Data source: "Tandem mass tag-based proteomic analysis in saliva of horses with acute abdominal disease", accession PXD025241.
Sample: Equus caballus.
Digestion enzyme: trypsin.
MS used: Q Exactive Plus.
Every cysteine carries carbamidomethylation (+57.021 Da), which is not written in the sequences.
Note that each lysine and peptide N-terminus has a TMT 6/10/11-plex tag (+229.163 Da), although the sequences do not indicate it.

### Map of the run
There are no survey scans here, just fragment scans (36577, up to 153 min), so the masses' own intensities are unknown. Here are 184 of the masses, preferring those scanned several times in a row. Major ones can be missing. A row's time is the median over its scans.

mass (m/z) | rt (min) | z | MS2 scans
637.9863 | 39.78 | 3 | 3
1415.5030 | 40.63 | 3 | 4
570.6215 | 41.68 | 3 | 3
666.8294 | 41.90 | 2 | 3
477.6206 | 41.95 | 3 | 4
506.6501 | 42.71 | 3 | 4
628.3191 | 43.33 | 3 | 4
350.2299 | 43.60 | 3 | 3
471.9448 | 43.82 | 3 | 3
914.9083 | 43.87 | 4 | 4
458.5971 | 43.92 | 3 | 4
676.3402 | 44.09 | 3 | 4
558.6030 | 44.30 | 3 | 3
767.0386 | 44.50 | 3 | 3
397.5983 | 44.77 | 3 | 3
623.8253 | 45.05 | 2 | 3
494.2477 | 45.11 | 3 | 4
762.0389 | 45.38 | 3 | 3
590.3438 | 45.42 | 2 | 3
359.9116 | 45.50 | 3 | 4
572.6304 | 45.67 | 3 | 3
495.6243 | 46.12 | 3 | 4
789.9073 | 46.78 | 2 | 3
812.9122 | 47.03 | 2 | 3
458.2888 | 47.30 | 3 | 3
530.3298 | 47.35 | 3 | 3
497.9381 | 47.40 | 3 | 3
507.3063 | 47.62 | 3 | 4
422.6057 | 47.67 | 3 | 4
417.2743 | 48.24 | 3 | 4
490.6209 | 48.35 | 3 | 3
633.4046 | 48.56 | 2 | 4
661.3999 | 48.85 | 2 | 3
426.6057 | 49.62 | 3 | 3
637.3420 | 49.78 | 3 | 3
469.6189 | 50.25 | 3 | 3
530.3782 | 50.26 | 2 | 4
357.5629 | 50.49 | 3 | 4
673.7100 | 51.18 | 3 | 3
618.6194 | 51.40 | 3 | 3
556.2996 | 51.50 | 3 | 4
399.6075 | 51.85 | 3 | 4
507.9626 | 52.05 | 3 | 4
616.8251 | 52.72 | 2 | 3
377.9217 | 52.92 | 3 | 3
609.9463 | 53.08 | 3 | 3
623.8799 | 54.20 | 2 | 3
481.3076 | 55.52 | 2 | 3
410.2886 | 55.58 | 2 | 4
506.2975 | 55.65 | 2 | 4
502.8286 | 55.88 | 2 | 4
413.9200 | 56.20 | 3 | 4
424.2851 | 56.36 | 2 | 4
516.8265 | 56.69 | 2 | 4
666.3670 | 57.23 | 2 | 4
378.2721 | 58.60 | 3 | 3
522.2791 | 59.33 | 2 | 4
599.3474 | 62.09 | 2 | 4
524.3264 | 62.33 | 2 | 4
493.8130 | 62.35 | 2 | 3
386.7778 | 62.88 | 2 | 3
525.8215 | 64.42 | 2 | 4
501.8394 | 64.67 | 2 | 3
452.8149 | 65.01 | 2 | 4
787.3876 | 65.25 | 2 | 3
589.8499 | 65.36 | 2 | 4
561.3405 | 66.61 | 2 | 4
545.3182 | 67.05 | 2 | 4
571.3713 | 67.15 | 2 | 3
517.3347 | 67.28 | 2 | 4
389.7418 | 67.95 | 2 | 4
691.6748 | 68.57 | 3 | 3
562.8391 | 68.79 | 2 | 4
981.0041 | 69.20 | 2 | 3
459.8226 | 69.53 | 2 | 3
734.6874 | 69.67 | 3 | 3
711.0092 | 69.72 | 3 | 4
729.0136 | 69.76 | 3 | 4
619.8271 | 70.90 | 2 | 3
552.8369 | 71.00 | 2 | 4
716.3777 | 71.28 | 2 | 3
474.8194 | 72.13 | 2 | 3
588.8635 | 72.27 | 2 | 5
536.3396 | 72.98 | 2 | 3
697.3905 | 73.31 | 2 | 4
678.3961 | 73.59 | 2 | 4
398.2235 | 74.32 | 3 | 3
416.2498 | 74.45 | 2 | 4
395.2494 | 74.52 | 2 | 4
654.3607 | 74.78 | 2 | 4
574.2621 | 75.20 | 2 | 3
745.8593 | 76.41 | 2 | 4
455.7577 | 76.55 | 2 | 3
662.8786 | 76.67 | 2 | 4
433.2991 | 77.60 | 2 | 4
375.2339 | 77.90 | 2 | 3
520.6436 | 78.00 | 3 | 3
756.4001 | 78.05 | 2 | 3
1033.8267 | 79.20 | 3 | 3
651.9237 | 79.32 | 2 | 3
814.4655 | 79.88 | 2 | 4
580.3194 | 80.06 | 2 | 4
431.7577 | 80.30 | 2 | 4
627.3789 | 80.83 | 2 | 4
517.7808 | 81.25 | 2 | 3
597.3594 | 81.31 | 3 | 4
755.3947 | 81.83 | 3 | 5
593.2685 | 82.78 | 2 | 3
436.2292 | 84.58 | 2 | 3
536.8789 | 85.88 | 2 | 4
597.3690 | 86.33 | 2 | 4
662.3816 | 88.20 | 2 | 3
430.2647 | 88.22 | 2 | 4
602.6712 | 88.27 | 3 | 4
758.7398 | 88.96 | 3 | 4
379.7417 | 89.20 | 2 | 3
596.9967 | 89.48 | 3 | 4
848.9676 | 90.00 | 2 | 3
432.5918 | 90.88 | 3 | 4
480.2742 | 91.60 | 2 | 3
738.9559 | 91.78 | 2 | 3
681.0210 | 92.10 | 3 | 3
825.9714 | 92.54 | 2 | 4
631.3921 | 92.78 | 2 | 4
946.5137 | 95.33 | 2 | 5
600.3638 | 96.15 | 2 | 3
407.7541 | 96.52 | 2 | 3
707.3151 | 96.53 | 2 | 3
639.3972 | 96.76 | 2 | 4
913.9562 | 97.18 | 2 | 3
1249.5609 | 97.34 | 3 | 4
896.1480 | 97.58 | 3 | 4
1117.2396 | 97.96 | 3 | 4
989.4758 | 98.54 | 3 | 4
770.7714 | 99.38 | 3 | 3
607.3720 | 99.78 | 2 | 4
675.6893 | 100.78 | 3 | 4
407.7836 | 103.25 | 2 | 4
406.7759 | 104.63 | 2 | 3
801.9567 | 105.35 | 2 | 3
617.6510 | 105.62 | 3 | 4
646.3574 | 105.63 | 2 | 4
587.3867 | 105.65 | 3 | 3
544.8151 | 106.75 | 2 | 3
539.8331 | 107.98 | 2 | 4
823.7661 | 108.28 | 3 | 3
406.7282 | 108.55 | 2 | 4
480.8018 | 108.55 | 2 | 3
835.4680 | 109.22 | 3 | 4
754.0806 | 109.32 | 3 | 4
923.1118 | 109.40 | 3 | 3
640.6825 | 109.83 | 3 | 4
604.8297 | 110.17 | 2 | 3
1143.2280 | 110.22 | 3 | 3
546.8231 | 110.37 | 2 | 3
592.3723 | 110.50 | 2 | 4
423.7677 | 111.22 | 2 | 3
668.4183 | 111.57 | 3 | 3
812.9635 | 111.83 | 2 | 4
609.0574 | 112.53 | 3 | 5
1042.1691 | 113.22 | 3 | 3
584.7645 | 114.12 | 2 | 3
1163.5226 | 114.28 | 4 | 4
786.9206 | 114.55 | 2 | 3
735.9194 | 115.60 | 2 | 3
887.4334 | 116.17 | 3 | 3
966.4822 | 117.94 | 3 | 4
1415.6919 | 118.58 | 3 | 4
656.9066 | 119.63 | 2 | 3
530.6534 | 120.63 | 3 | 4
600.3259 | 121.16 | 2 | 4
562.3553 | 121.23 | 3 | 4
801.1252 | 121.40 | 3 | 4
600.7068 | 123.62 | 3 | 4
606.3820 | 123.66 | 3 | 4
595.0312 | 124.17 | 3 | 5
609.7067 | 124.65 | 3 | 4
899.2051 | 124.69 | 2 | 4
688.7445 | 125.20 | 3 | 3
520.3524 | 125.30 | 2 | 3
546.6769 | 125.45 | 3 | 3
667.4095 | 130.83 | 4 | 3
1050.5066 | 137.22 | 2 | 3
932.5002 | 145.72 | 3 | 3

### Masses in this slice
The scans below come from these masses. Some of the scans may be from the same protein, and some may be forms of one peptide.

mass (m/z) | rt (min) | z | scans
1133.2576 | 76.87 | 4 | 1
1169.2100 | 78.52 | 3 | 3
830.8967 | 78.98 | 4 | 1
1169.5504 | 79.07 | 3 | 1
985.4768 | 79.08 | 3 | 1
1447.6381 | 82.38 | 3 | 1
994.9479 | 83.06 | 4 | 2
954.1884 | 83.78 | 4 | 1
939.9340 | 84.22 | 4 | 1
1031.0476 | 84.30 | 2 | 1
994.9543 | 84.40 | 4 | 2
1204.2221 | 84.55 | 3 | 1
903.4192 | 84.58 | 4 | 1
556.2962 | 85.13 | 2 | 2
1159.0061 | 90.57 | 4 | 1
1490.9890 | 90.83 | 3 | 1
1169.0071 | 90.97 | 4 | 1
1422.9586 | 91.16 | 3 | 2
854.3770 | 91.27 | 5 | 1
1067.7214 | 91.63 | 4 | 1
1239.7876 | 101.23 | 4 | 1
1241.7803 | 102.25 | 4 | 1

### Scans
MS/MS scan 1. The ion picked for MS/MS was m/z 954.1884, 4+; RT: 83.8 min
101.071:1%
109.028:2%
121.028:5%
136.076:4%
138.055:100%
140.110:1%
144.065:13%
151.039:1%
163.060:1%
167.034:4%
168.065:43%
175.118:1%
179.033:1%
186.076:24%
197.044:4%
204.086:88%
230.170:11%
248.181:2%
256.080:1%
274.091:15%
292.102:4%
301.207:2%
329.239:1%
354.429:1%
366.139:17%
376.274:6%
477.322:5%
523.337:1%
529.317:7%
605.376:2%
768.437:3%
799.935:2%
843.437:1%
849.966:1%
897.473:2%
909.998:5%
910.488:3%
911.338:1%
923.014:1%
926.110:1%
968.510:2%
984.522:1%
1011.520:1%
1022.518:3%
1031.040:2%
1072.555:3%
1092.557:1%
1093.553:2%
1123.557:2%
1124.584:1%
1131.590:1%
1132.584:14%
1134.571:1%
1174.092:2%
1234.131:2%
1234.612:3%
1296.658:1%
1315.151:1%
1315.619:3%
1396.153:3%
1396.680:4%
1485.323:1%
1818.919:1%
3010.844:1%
Peak assignments: oxonium HexNAc fragment (138.055); oxonium HexNAc (204.086); oxonium HexNAc-2H2O (168.065); oxonium HexNAc-H2O (186.076); oxonium HexHexNAc (366.139); oxonium NeuAc-H2O (274.091); Y1^2+ (1132.584); oxonium HexNAc fragment (144.065); tag ion (230.170); b3 (529.317); y1 (376.274); y2 (477.322); imm(Y) (136.076); oxonium NeuAc (292.102); y4 (768.437); b1 (301.207); Y0^2+ (1031.040); y5 (897.473); y6 (968.510); y3 (605.376); Y2^2+ (1234.131); b8 (1093.553); Y3^2+ (1315.151); y7 (1131.590); imm(Q) (101.071)
Match: ALDN(HexNAc4Hex4NeuAc1)SSLYAEYQTK with an M+1 precursor [90%]
From: Major allergen Equ c 1 (Q95182)

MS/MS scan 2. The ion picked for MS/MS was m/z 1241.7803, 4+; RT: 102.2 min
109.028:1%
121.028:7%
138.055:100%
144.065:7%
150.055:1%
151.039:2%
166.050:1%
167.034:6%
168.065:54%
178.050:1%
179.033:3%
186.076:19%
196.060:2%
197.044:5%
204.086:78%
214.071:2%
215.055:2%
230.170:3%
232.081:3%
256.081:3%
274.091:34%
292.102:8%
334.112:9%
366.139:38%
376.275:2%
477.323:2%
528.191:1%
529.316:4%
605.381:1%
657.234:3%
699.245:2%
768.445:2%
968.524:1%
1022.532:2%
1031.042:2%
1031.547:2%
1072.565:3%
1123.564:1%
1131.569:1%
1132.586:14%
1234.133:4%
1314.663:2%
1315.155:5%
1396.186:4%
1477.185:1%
Peak assignments: oxonium HexNAc fragment (138.055); oxonium HexNAc (204.086); oxonium HexNAc-2H2O (168.065); oxonium HexHexNAc (366.139); oxonium NeuAc-H2O (274.091); oxonium HexNAc-H2O (186.076); Y1^2+ (1132.586); oxonium NeuAc (292.102); oxonium HexNAc fragment (144.065); Y3^2+ (1315.155); Y4^2+ (1396.186); Y2^2+ (1234.133); b3 (529.316); tag ion (230.170); oxonium HexHexNAcNeuAc (657.234); Y0^2+ 13C (1031.547); y2 (477.323); y1 (376.275); y4 (768.445); Y0^2+ (1031.042); y6 (968.524); y3 (605.381); oxonium Hex2HexNAc (528.191)
Match: ALDN(HexNAc6Hex5NeuAc3)SSLYAEYQTK with an M+1 precursor [90%]
From: Major allergen Equ c 1 (Q95182)

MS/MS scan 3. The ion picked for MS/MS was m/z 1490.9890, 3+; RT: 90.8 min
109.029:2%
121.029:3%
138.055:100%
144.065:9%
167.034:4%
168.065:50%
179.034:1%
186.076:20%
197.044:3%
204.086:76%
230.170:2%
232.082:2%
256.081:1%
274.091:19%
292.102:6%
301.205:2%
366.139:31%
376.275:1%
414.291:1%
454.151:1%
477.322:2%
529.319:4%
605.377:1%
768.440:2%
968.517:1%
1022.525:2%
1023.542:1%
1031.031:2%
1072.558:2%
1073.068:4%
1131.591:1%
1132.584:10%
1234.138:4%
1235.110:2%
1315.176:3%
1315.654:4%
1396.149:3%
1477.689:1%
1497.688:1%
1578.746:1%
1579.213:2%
Peak assignments: oxonium HexNAc fragment (138.055); oxonium HexNAc (204.086); oxonium HexNAc-2H2O (168.065); oxonium HexHexNAc (366.139); oxonium HexNAc-H2O (186.076); oxonium NeuAc-H2O (274.091); Y1^2+ (1132.584); oxonium HexNAc fragment (144.065); oxonium NeuAc (292.102); Y2^2+ (1234.138); b3 (529.319); Y3^2+ (1315.176); tag ion (230.170); y4 (768.440); Y0^2+ (1031.031); y2 (477.322); b1 (301.205); y1 (376.275); y6 (968.517); y3 (605.377); y7 (1131.591); b2 (414.291)
Match: ALDN(HexNAc5Hex5NeuAc2)SSLYAEYQTK with an M+2 precursor [90%]
From: Major allergen Equ c 1 (Q95182)

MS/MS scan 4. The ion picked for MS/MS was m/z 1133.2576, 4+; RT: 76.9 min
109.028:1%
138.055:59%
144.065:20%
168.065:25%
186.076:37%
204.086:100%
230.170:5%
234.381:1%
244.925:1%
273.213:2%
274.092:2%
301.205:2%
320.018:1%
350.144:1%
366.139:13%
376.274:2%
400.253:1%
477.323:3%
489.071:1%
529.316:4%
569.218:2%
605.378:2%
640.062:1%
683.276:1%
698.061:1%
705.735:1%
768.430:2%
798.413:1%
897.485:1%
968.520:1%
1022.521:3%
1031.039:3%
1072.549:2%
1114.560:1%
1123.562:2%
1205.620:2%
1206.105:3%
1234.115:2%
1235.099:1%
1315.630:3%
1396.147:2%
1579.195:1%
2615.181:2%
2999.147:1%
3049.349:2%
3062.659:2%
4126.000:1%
Peak assignments: oxonium HexNAc (204.086); oxonium HexNAc fragment (138.055); oxonium HexNAc-H2O (186.076); oxonium HexNAc-2H2O (168.065); oxonium HexNAc fragment (144.065); oxonium HexHexNAc (366.139); tag ion (230.170); b3 (529.316); y2 (477.323); Y0^2+ (1031.039); Y2^2+ (1234.115); y1 (376.274); a1 (273.213); b1 (301.205); y3 (605.378); Y1+Fuc^2+ (1205.620); y7-NH3 (1114.560); y5 (897.485); y6 (968.520)
Match: ALDNSSLYAEYQTK plus an N-glycan near 2467 Da; its composition is open, taking the precursor as the M+2 isotope peak [90%]
From: Major allergen Equ c 1 (Q95182)

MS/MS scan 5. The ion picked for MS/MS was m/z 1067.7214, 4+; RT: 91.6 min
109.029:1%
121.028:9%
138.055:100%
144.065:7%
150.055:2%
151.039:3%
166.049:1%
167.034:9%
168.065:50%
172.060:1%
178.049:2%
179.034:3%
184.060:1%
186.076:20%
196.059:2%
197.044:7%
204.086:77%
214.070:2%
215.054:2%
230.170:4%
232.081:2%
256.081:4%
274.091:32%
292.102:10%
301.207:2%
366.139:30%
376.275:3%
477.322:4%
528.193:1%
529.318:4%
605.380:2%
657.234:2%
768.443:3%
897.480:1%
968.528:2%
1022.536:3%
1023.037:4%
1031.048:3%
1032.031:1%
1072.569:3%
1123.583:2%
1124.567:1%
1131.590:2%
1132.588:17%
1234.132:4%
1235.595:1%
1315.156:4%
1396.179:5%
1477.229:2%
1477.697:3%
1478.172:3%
Peak assignments: oxonium HexNAc fragment (138.055); oxonium HexNAc (204.086); oxonium HexNAc-2H2O (168.065); oxonium NeuAc-H2O (274.091); oxonium HexHexNAc (366.139); oxonium HexNAc-H2O (186.076); Y1^2+ (1132.588); oxonium NeuAc (292.102); oxonium HexNAc fragment (144.065); Y4^2+ (1396.179); b3 (529.318); y2 (477.322); Y3^2+ (1315.156); Y2^2+ (1234.132); tag ion (230.170); y1 (376.275); Y0^2+ (1031.048); y4 (768.443); y3 (605.380); y6 (968.528); y7 (1131.590); oxonium HexHexNAcNeuAc (657.234); b1 (301.207); oxonium Hex2HexNAc (528.193); y5 (897.480)
Match: ALDN(HexNAc4Hex5NeuAc2)SSLYAEYQTK with an M+2 precursor [90%]
From: Major allergen Equ c 1 (Q95182)

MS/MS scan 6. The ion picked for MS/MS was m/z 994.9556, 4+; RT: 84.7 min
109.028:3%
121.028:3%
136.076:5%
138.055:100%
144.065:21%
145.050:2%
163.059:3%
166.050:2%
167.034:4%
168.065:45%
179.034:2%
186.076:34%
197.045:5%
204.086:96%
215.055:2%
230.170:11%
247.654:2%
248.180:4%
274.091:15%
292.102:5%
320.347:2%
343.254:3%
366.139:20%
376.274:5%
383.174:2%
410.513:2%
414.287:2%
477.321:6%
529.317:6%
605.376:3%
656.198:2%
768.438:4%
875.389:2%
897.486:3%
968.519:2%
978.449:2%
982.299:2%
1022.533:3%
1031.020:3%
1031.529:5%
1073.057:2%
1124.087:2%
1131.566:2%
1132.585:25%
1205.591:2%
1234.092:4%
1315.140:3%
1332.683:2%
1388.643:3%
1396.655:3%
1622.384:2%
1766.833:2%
Peak assignments: oxonium HexNAc fragment (138.055); oxonium HexNAc (204.086); oxonium HexNAc-2H2O (168.065); oxonium HexNAc-H2O (186.076); Y1^2+ (1132.585); oxonium HexNAc fragment (144.065); oxonium HexHexNAc (366.139); oxonium NeuAc-H2O (274.091); tag ion (230.170); y2 (477.321); b3 (529.317); oxonium NeuAc (292.102); y1 (376.274); imm(Y) (136.076); y4 (768.438); y3 (605.376); y5 (897.486); Y3^2+ (1315.140); y6 (968.519); y7 (1131.566); b2 (414.287)
Match: ALDN(HexNAc4Hex5NeuAc1)SSLYAEYQTK with an M+2 precursor [90%]
From: Major allergen Equ c 1 (Q95182)

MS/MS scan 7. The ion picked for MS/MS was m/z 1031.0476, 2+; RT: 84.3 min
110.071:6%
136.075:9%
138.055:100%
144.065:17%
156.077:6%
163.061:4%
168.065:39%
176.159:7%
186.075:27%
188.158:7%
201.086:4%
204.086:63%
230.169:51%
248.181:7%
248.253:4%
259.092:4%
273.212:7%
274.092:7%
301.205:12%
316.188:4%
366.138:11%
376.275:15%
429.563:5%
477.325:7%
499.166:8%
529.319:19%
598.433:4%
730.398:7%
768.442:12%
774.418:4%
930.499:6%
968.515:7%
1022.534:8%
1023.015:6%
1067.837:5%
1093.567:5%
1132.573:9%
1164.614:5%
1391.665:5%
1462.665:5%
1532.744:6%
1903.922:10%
Peak assignments: tag ion (230.169); b3 (529.319); y1 (376.275); b1 (301.205); y4 (768.442); imm(Y) (136.075); prec-NH3^2+ (1022.534); y6 (968.515); b5 (730.398); y2 (477.325); a1 (273.212); b7 (930.499); b8 (1093.567); b9 (1164.614)
Match: ALDNSSLYAEYQTK [99%]
From: Major allergen Equ c 1 (Q95182)

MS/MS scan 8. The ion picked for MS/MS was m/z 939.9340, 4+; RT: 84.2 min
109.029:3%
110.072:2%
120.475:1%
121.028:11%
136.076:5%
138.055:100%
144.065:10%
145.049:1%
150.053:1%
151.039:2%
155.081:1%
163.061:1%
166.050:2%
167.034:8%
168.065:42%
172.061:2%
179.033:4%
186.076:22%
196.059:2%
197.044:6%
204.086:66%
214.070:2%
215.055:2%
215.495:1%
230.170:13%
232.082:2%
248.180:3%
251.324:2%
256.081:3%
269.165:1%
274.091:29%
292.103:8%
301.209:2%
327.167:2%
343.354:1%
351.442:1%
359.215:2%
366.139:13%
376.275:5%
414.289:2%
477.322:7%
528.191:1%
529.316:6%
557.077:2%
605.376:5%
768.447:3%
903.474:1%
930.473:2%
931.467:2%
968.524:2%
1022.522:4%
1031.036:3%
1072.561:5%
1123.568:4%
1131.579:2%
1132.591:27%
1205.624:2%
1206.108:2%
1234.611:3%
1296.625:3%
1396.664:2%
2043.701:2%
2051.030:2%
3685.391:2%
Peak assignments: oxonium HexNAc fragment (138.055); oxonium HexNAc (204.086); oxonium HexNAc-2H2O (168.065); oxonium NeuAc-H2O (274.091); Y1^2+ (1132.591); oxonium HexNAc-H2O (186.076); oxonium HexHexNAc (366.139); tag ion (230.170); oxonium HexNAc fragment (144.065); oxonium NeuAc (292.103); y2 (477.322); b3 (529.316); y1 (376.275); imm(Y) (136.076); y3 (605.376); Y0^2+ (1031.036); y4 (768.447); Y1+Fuc^2+ (1205.624); y7 (1131.579); b1 (301.209); b2 (414.289); y6 (968.524); oxonium Hex2HexNAc (528.191)
Match: ALDN(HexNAc3Hex4Fuc1NeuAc1)SSLYAEYQTK with an M+1 precursor [90%]
From: Major allergen Equ c 1 (Q95182)

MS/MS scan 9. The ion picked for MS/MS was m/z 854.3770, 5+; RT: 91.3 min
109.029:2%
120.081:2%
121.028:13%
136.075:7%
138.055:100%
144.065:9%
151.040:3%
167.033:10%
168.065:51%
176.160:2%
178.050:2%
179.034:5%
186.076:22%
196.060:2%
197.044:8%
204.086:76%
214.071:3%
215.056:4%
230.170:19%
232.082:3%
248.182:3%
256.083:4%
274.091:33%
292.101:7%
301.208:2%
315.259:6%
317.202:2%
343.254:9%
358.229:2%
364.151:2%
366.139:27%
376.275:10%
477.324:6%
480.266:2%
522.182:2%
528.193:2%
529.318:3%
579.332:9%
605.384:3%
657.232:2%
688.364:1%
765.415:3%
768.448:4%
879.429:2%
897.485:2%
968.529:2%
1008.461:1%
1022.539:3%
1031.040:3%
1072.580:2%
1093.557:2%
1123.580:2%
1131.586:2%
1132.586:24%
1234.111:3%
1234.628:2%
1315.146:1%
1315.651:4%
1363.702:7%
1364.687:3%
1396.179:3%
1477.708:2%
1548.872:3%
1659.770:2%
Peak assignments: oxonium HexNAc fragment (138.055); oxonium HexNAc (204.086); oxonium HexNAc-2H2O (168.065); oxonium NeuAc-H2O (274.091); oxonium HexHexNAc (366.139); Y1^2+ (1132.586); oxonium HexNAc-H2O (186.076); tag ion (230.170); y1 (376.275); oxonium HexNAc fragment (144.065); oxonium NeuAc (292.101); imm(Y) (136.075); y2 (477.324); y4 (768.448); Y3^2+ 13C (1315.651); y3 (605.384); b3 (529.318); Y2^2+ (1234.111); Y4^2+ (1396.179); Y0^2+ (1031.040); oxonium HexHexNAcNeuAc (657.232); y7 (1131.586); y5 (897.485); y6 (968.529); b8 (1093.557); oxonium Hex2HexNAc (528.193); int YAE (364.151); b1 (301.208); Y3^2+ (1315.146)
Match: ALDN(HexNAc4Hex5NeuAc2)SSLYAEYQTK with an M+2 precursor [90%]
From: Major allergen Equ c 1 (Q95182)

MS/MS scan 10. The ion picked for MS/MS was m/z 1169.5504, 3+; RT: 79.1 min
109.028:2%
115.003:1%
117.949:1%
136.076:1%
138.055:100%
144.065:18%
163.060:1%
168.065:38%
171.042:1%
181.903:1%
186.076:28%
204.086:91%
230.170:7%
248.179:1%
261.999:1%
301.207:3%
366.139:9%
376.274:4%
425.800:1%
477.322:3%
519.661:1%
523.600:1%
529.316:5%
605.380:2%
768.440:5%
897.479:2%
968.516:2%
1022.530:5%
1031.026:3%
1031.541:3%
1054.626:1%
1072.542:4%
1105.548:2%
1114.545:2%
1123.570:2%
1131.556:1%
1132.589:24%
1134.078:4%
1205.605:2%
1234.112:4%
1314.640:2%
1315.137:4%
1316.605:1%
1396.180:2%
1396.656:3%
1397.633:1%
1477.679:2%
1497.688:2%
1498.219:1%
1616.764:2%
Peak assignments: oxonium HexNAc fragment (138.055); oxonium HexNAc (204.086); oxonium HexNAc-2H2O (168.065); oxonium HexNAc-H2O (186.076); Y1^2+ (1132.589); oxonium HexNAc fragment (144.065); oxonium HexHexNAc (366.139); tag ion (230.170); y4 (768.440); b3 (529.316); y1 (376.274); Y3^2+ (1315.137); Y2^2+ (1234.112); y2 (477.322); b1 (301.207); Y1+Fuc^2+ (1205.605); Y4^2+ (1396.180); y3 (605.380); y5 (897.479); y7-NH3 (1114.545); y6 (968.516); imm(Y) (136.076)
Match: ALDN(HexNAc4Hex3Fuc1)SSLYAEYQTK with an M+1 precursor [90%]
From: Major allergen Equ c 1 (Q95182)

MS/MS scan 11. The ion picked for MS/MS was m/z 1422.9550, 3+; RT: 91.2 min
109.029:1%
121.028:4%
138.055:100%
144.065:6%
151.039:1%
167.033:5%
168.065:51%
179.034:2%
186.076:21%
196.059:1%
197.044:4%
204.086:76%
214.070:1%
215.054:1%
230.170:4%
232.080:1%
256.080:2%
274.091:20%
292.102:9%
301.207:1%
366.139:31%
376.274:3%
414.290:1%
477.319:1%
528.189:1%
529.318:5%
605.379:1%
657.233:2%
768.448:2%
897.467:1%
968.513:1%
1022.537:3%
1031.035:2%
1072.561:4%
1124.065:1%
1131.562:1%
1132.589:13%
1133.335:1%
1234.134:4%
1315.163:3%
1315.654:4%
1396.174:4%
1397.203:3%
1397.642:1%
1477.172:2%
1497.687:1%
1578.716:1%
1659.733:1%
Peak assignments: oxonium HexNAc fragment (138.055); oxonium HexNAc (204.086); oxonium HexNAc-2H2O (168.065); oxonium HexHexNAc (366.139); oxonium HexNAc-H2O (186.076); oxonium NeuAc-H2O (274.091); Y1^2+ (1132.589); oxonium NeuAc (292.102); oxonium HexNAc fragment (144.065); b3 (529.318); Y3^2+ 13C (1315.654); Y4^2+ (1396.174); Y2^2+ (1234.134); tag ion (230.170); y1 (376.274); Y3^2+ (1315.163); y4 (768.448); oxonium HexHexNAcNeuAc (657.233); Y0^2+ (1031.035); y2 (477.319); y6 (968.513); b1 (301.207); y3 (605.379); oxonium Hex2HexNAc (528.189); b2 (414.290)
Match: ALDN(HexNAc4Hex5NeuAc2)SSLYAEYQTK with an M+1 precursor [90%]
From: Major allergen Equ c 1 (Q95182)

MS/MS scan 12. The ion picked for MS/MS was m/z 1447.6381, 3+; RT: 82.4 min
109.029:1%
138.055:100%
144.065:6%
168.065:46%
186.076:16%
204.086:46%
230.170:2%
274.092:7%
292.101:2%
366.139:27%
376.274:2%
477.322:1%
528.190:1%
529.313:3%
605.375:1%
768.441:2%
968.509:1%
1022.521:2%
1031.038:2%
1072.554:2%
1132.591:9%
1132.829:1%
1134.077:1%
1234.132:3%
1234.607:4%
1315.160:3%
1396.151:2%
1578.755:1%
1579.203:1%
Peak assignments: oxonium HexNAc fragment (138.055); oxonium HexNAc (204.086); oxonium HexNAc-2H2O (168.065); oxonium HexHexNAc (366.139); oxonium HexNAc-H2O (186.076); Y1^2+ (1132.591); oxonium NeuAc-H2O (274.092); oxonium HexNAc fragment (144.065); b3 (529.313); Y2^2+ (1234.132); Y3^2+ (1315.160); Y0^2+ (1031.038); tag ion (230.170); oxonium NeuAc (292.101); y1 (376.274); y4 (768.441); oxonium Hex2HexNAc (528.190); y3 (605.375); y2 (477.322); y6 (968.509)
Match: ALDN(HexNAc5Hex6NeuAc1)SSLYAEYQTK with an M+1 precursor [90%]
From: Major allergen Equ c 1 (Q95182)

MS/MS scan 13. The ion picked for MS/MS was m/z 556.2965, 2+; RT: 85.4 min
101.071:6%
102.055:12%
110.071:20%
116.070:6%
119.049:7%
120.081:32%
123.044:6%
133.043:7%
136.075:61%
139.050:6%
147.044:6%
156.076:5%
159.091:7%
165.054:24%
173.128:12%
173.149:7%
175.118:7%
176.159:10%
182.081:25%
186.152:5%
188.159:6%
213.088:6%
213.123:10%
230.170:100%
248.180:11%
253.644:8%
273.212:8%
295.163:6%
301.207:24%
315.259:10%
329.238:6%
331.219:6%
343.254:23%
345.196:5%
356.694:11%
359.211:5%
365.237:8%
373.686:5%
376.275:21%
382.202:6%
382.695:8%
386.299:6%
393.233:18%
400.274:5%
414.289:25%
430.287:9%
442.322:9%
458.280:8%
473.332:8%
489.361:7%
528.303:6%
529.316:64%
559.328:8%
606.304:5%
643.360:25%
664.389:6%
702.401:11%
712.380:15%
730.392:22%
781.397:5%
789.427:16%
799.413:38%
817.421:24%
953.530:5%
Compared with scan 7, this peptide measures about 949.50 Da lighter. The peaks in common include scan 7's b1, b3 and b5.
Peak assignments: tag ion (230.170); b3 (529.316); imm(Y) (136.075); b6-H2O (799.413); y1 (182.081); b4 (643.360); b2 (414.289); b6 (817.421); b1 (301.207); b5 (730.392); a6 (789.427); b5-H2O (712.380); a5 (702.401); a1 (273.212); a2 (386.299); y3 (382.202); y2 (295.163)
Match: ALDNSSLY [99%]
From: Major allergen Equ c 1 (Q95182)

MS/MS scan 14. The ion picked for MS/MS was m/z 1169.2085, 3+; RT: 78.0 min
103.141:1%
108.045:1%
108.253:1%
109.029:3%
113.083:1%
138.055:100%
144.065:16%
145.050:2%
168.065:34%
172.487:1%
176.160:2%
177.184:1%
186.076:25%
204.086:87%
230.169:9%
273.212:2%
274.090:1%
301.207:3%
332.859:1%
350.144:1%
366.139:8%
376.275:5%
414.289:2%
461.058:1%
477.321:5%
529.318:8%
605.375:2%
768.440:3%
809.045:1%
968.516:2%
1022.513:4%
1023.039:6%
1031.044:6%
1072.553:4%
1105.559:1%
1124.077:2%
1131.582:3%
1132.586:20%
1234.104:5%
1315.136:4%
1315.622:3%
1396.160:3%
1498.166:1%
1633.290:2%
Peak assignments: oxonium HexNAc fragment (138.055); oxonium HexNAc (204.086); oxonium HexNAc-2H2O (168.065); oxonium HexNAc-H2O (186.076); Y1^2+ (1132.586); oxonium HexNAc fragment (144.065); tag ion (230.169); b3 (529.318); oxonium HexHexNAc (366.139); Y0^2+ (1031.044); y1 (376.275); Y2^2+ (1234.104); y2 (477.321); Y3^2+ (1315.136); b1 (301.207); y4 (768.440); Y4^2+ (1396.160); y7 (1131.582); y6 (968.516); a1 (273.212); y3 (605.375); b2 (414.289)
Match: ALDNSSLYAEYQTK, glycosylated (about 1445 Da of glycan, composition uncertain) [90%]
From: Major allergen Equ c 1 (Q95182)

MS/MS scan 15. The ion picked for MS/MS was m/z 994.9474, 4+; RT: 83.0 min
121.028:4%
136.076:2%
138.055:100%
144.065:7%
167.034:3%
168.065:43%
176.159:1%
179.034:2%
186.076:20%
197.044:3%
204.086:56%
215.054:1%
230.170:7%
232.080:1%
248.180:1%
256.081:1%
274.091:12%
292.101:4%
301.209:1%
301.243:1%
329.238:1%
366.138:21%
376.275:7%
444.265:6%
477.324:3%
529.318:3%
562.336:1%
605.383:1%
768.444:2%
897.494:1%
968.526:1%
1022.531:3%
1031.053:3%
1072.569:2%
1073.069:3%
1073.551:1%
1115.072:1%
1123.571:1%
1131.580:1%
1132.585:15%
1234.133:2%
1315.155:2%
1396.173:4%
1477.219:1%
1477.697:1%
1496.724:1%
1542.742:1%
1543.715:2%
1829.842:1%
Peak assignments: oxonium HexNAc fragment (138.055); oxonium HexNAc (204.086); oxonium HexNAc-2H2O (168.065); oxonium HexHexNAc (366.138); oxonium HexNAc-H2O (186.076); Y1^2+ (1132.585); oxonium NeuAc-H2O (274.091); oxonium HexNAc fragment (144.065); tag ion (230.170); y1 (376.275); oxonium NeuAc (292.101); Y4^2+ (1396.173); b3 (529.318); y2 (477.324); Y0^2+ (1031.053); y4 (768.444); Y2^2+ (1234.133); imm(Y) (136.076); Y3^2+ (1315.155); b1 (301.209); y3 (605.383); y6 (968.526); Y5^2+ (1477.219); y7 (1131.580); y5 (897.494)
Match: ALDN(HexNAc4Hex5NeuAc1)SSLYAEYQTK with an M+2 precursor [90%]
From: Major allergen Equ c 1 (Q95182)

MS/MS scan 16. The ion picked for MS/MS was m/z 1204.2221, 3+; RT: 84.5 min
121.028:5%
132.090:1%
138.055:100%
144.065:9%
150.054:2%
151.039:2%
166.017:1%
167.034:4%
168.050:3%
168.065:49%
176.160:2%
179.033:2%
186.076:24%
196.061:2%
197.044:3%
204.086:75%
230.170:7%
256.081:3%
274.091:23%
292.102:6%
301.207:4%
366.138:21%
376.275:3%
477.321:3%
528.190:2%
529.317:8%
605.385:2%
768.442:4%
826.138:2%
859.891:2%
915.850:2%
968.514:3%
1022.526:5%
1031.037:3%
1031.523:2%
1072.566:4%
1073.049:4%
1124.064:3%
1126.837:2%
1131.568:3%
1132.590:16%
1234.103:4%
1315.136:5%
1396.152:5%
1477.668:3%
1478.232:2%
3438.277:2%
Peak assignments: oxonium HexNAc fragment (138.055); oxonium HexNAc (204.086); oxonium HexNAc-2H2O (168.065); oxonium HexNAc-H2O (186.076); oxonium NeuAc-H2O (274.091); oxonium HexHexNAc (366.138); Y1^2+ (1132.590); oxonium HexNAc fragment (144.065); b3 (529.317); tag ion (230.170); oxonium NeuAc (292.102); Y3^2+ (1315.136); y4 (768.442); b1 (301.207); y7 (1131.568); y1 (376.275); Y0^2+ (1031.037); y6 (968.514); y2 (477.321); oxonium Hex2HexNAc (528.190); y3 (605.385)
Match: ALDN(HexNAc3Hex4NeuAc1)SSLYAEYQTK with an M+1 precursor [90%]
From: Major allergen Equ c 1 (Q95182)

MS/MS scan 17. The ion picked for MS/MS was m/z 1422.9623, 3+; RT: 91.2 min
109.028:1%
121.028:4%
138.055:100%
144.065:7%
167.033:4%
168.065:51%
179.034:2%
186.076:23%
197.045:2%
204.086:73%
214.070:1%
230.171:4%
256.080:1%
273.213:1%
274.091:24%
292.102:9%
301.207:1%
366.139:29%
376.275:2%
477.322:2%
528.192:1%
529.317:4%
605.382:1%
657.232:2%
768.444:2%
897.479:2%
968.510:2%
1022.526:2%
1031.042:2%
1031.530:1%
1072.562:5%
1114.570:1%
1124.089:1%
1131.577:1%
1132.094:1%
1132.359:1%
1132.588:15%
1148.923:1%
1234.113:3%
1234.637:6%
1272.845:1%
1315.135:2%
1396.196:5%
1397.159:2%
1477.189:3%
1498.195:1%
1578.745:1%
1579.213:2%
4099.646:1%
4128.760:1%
Peak assignments: oxonium HexNAc fragment (138.055); oxonium HexNAc (204.086); oxonium HexNAc-2H2O (168.065); oxonium HexHexNAc (366.139); oxonium NeuAc-H2O (274.091); oxonium HexNAc-H2O (186.076); Y1^2+ (1132.588); oxonium NeuAc (292.102); oxonium HexNAc fragment (144.065); tag ion (230.171); b3 (529.317); oxonium HexHexNAcNeuAc (657.232); y1 (376.275); y4 (768.444); y2 (477.322); Y0^2+ (1031.042); y5 (897.479); y7 (1131.577); b1 (301.207); oxonium Hex2HexNAc (528.192); y3 (605.382); a1 (273.213)
Match: ALDN(HexNAc4Hex5NeuAc2)SSLYAEYQTK with an M+1 precursor [90%]
From: Major allergen Equ c 1 (Q95182)

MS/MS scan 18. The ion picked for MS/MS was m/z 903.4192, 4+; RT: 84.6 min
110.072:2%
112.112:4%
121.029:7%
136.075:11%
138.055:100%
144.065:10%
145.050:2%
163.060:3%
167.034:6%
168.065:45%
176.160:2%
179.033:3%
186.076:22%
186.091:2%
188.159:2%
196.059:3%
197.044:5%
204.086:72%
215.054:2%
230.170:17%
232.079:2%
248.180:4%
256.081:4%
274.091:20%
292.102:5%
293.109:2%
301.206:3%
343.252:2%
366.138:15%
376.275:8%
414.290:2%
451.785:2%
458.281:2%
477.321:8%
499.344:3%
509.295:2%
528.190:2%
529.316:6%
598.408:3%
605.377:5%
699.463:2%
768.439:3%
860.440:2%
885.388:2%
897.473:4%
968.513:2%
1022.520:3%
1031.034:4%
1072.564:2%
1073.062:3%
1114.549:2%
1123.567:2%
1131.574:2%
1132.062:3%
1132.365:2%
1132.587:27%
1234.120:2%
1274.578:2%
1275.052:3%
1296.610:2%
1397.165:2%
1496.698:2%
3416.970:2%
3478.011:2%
Peak assignments: oxonium HexNAc fragment (138.055); oxonium HexNAc (204.086); oxonium HexNAc-2H2O (168.065); Y1^2+ (1132.587); oxonium HexNAc-H2O (186.076); oxonium NeuAc-H2O (274.091); tag ion (230.170); oxonium HexHexNAc (366.138); imm(Y) (136.075); oxonium HexNAc fragment (144.065); y1 (376.275); y2 (477.321); b3 (529.316); y3 (605.377); oxonium NeuAc (292.102); Y0^2+ (1031.034); y5 (897.473); b1 (301.206); y4 (768.439); y6 (968.513); y7-NH3 (1114.549); y7 (1131.574); b2 (414.290); Y2^2+ (1234.120); oxonium Hex2HexNAc (528.190); int EY (293.109)
Match: ALDN(HexNAc3Hex4NeuAc1)SSLYAEYQTK with an M+1 precursor [90%]
From: Major allergen Equ c 1 (Q95182)

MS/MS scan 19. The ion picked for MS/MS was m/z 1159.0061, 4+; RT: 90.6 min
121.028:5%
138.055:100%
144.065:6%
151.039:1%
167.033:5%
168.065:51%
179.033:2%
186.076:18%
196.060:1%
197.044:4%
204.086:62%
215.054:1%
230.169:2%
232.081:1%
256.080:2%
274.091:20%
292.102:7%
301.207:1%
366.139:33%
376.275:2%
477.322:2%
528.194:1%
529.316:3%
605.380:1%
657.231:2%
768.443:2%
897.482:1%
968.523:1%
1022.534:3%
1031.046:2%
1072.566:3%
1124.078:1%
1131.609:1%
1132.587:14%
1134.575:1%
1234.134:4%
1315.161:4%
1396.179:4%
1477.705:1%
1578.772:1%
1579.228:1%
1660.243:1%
Peak assignments: oxonium HexNAc fragment (138.055); oxonium HexNAc (204.086); oxonium HexNAc-2H2O (168.065); oxonium HexHexNAc (366.139); oxonium NeuAc-H2O (274.091); oxonium HexNAc-H2O (186.076); Y1^2+ (1132.587); oxonium NeuAc (292.102); oxonium HexNAc fragment (144.065); Y2^2+ (1234.134); Y3^2+ (1315.161); Y4^2+ (1396.179); b3 (529.316); oxonium HexHexNAcNeuAc (657.231); y2 (477.322); Y0^2+ (1031.046); y1 (376.275); tag ion (230.169); y4 (768.443); y3 (605.380); b1 (301.207); y5 (897.482); y6 (968.523); oxonium Hex2HexNAc (528.194)
Match: ALDN(HexNAc5Hex6NeuAc2)SSLYAEYQTK with an M+2 precursor [90%]
From: Major allergen Equ c 1 (Q95182)

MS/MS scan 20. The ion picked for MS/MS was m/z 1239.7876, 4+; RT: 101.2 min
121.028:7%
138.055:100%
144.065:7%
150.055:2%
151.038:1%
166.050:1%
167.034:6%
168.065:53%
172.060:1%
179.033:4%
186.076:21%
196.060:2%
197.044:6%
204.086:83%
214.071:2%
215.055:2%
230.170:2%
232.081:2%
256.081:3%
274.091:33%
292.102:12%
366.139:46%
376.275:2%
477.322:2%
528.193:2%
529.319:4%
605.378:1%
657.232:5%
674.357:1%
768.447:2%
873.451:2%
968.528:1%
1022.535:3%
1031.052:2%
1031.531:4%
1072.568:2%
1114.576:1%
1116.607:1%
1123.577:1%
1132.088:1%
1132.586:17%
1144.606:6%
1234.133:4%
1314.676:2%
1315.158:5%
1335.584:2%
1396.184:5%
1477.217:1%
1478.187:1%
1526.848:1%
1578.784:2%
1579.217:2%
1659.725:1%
Peak assignments: oxonium HexNAc fragment (138.055); oxonium HexNAc (204.086); oxonium HexNAc-2H2O (168.065); oxonium HexHexNAc (366.139); oxonium NeuAc-H2O (274.091); oxonium HexNAc-H2O (186.076); Y1^2+ (1132.586); oxonium NeuAc (292.102); oxonium HexNAc fragment (144.065); oxonium HexHexNAcNeuAc (657.232); Y4^2+ (1396.184); Y3^2+ (1315.158); Y2^2+ (1234.133); b3 (529.319); y1 (376.275); tag ion (230.170); y9-NH3 (1314.676); Y0^2+ (1031.052); oxonium Hex2HexNAc (528.193); y2 (477.322); y4 (768.447); y6 (968.528); Y5^2+ (1477.217); y3 (605.378); y7-NH3 (1114.576)
Match: ALDN(HexNAc5Hex8NeuAc2)SSLYAEYQTK with an M+1 precursor [90%]
From: Major allergen Equ c 1 (Q95182)

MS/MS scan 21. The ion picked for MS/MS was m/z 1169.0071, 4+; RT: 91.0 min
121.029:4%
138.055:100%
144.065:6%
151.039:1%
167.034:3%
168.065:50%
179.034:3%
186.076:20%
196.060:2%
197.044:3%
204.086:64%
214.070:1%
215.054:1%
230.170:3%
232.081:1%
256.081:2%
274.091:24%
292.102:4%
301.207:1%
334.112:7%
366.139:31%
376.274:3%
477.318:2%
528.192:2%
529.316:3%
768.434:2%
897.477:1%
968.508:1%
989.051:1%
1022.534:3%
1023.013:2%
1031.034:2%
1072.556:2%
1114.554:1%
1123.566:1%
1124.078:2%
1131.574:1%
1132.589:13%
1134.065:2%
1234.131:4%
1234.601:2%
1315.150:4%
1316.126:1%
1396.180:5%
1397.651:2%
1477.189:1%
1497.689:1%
Peak assignments: oxonium HexNAc fragment (138.055); oxonium HexNAc (204.086); oxonium HexNAc-2H2O (168.065); oxonium HexHexNAc (366.139); oxonium NeuAc-H2O (274.091); oxonium HexNAc-H2O (186.076); Y1^2+ (1132.589); oxonium HexNAc fragment (144.065); Y4^2+ (1396.180); oxonium NeuAc (292.102); Y2^2+ (1234.131); Y3^2+ (1315.150); tag ion (230.170); b3 (529.316); y1 (376.274); Y0^2+ (1031.034); y2 (477.318); y4 (768.434); oxonium Hex2HexNAc (528.192); y5 (897.477); y7-NH3 (1114.554); y7 (1131.574); b1 (301.207); y6 (968.508); Y5^2+ (1477.189)
Match: ALDN(HexNAc6Hex5NeuAc2)SSLYAEYQTK with an M+1 precursor [90%]
From: Major allergen Equ c 1 (Q95182)

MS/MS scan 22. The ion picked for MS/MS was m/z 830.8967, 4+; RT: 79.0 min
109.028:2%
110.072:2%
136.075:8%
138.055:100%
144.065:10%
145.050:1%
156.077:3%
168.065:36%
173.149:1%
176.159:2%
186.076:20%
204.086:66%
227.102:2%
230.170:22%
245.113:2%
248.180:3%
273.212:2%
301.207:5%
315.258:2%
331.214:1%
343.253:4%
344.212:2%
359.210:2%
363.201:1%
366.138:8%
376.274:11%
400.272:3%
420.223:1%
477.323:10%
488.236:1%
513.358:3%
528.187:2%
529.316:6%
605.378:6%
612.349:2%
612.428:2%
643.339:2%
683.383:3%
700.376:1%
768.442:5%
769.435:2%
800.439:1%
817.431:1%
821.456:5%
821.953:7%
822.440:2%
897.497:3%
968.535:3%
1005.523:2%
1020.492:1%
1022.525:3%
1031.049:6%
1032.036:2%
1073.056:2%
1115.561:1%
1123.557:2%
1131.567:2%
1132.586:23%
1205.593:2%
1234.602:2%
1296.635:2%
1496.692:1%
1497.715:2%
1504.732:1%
Peak assignments: oxonium HexNAc fragment (138.055); oxonium HexNAc (204.086); oxonium HexNAc-2H2O (168.065); Y1^2+ (1132.586); tag ion (230.170); oxonium HexNAc-H2O (186.076); y1 (376.274); y2 (477.323); oxonium HexNAc fragment (144.065); imm(Y) (136.075); oxonium HexHexNAc (366.138); b3 (529.316); y3 (605.378); Y0^2+ (1031.049); b1 (301.207); y4 (768.442); y5 (897.497); y6 (968.535); oxonium Hex2HexNAc (528.187); y7 (1131.567); a1 (273.212); b6 (817.431)
Match: ALDN(HexNAc3Hex4)SSLYAEYQTK with an M+2 precursor [90%]
From: Major allergen Equ c 1 (Q95182)

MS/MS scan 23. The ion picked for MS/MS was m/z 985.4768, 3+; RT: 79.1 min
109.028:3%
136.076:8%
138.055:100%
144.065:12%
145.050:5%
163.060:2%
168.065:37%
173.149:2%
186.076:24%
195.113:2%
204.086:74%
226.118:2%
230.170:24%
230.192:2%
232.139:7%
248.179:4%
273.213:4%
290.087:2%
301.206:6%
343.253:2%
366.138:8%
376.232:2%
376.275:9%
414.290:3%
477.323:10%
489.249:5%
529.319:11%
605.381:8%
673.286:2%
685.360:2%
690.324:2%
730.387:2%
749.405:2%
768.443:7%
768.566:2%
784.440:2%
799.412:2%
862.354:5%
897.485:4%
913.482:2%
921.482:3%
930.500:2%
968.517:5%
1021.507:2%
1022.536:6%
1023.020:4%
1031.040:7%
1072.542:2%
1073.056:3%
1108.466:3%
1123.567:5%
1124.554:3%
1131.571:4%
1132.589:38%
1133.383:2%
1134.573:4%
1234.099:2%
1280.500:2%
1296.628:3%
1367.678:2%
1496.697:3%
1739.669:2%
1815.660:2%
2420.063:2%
Peak assignments: oxonium HexNAc fragment (138.055); oxonium HexNAc (204.086); Y1^2+ (1132.589); oxonium HexNAc-2H2O (168.065); oxonium HexNAc-H2O (186.076); tag ion (230.170); oxonium HexNAc fragment (144.065); b3 (529.319); y2 (477.323); y1 (376.275); oxonium HexHexNAc (366.138); y3 (605.381); imm(Y) (136.076); Y0^2+ (1031.040); y4 (768.443); b1 (301.206); y6 (968.517); a1 (273.213); y7 (1131.571); y5 (897.485); b2 (414.290); b7 (930.500); b7-NH3 (913.482); b5 (730.387); b6-H2O (799.412)
Match: ALDN(HexNAc2Hex3)SSLYAEYQTK with an M+1 precursor [90%]
From: Major allergen Equ c 1 (Q95182)

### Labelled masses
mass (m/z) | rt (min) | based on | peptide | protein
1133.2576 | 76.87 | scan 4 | ALDNSSLYAEYQTK plus an N-glycan near 2467 Da; its composition is open, taking the precursor as the M+2 isotope peak | Major allergen Equ c 1 (Q95182)
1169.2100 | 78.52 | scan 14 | ALDNSSLYAEYQTK plus an N-glycan near 1445 Da; its composition is open | Major allergen Equ c 1 (Q95182)
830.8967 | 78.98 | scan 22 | ALDN(HexNAc3Hex4)SSLYAEYQTK with an M+2 precursor | Major allergen Equ c 1 (Q95182)
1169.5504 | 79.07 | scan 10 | ALDN(HexNAc4Hex3Fuc1)SSLYAEYQTK with an M+1 precursor | Major allergen Equ c 1 (Q95182)
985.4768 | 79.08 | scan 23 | ALDN(HexNAc2Hex3)SSLYAEYQTK with an M+1 precursor | Major allergen Equ c 1 (Q95182)
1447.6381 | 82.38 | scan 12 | ALDN(HexNAc5Hex6NeuAc1)SSLYAEYQTK with an M+1 precursor | Major allergen Equ c 1 (Q95182)
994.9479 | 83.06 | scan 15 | ALDN(HexNAc4Hex5NeuAc1)SSLYAEYQTK with an M+2 precursor | Major allergen Equ c 1 (Q95182)
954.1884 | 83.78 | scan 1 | ALDN(HexNAc4Hex4NeuAc1)SSLYAEYQTK with an M+1 precursor | Major allergen Equ c 1 (Q95182)
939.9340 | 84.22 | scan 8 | ALDN(HexNAc3Hex4Fuc1NeuAc1)SSLYAEYQTK with an M+1 precursor | Major allergen Equ c 1 (Q95182)
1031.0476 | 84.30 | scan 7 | ALDNSSLYAEYQTK | Major allergen Equ c 1 (Q95182)
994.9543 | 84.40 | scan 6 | ALDN(HexNAc4Hex5NeuAc1)SSLYAEYQTK with an M+2 precursor | Major allergen Equ c 1 (Q95182)
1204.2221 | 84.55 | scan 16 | ALDN(HexNAc3Hex4NeuAc1)SSLYAEYQTK with an M+1 precursor | Major allergen Equ c 1 (Q95182)
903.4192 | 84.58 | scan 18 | ALDN(HexNAc3Hex4NeuAc1)SSLYAEYQTK with an M+1 precursor | Major allergen Equ c 1 (Q95182)
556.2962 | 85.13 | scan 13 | ALDNSSLY | Major allergen Equ c 1 (Q95182)
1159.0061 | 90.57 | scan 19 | ALDN(HexNAc5Hex6NeuAc2)SSLYAEYQTK with an M+2 precursor | Major allergen Equ c 1 (Q95182)
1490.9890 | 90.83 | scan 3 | ALDN(HexNAc5Hex5NeuAc2)SSLYAEYQTK with an M+2 precursor | Major allergen Equ c 1 (Q95182)
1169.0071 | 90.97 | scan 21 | ALDN(HexNAc6Hex5NeuAc2)SSLYAEYQTK with an M+1 precursor | Major allergen Equ c 1 (Q95182)
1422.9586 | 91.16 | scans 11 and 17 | ALDN(HexNAc4Hex5NeuAc2)SSLYAEYQTK with an M+1 precursor | Major allergen Equ c 1 (Q95182)
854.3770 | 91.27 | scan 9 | ALDN(HexNAc4Hex5NeuAc2)SSLYAEYQTK with an M+2 precursor | Major allergen Equ c 1 (Q95182)
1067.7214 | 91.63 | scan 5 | ALDN(HexNAc4Hex5NeuAc2)SSLYAEYQTK with an M+2 precursor | Major allergen Equ c 1 (Q95182)
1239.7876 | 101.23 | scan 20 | ALDN(HexNAc5Hex8NeuAc2)SSLYAEYQTK with an M+1 precursor | Major allergen Equ c 1 (Q95182)
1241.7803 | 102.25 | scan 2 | ALDN(HexNAc6Hex5NeuAc3)SSLYAEYQTK with an M+1 precursor | Major allergen Equ c 1 (Q95182)

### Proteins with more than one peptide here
- Scans 1, 2, 3, 4, 5, 6, 7, 8, 9, 10, 11, 12, 13, 14, 15, 16, 17, 18, 19, 20, 21, 22 and 23: 2 peptides of Major allergen Equ c 1 (Q95182). These scans cover residues 65-78 of its 187 residues.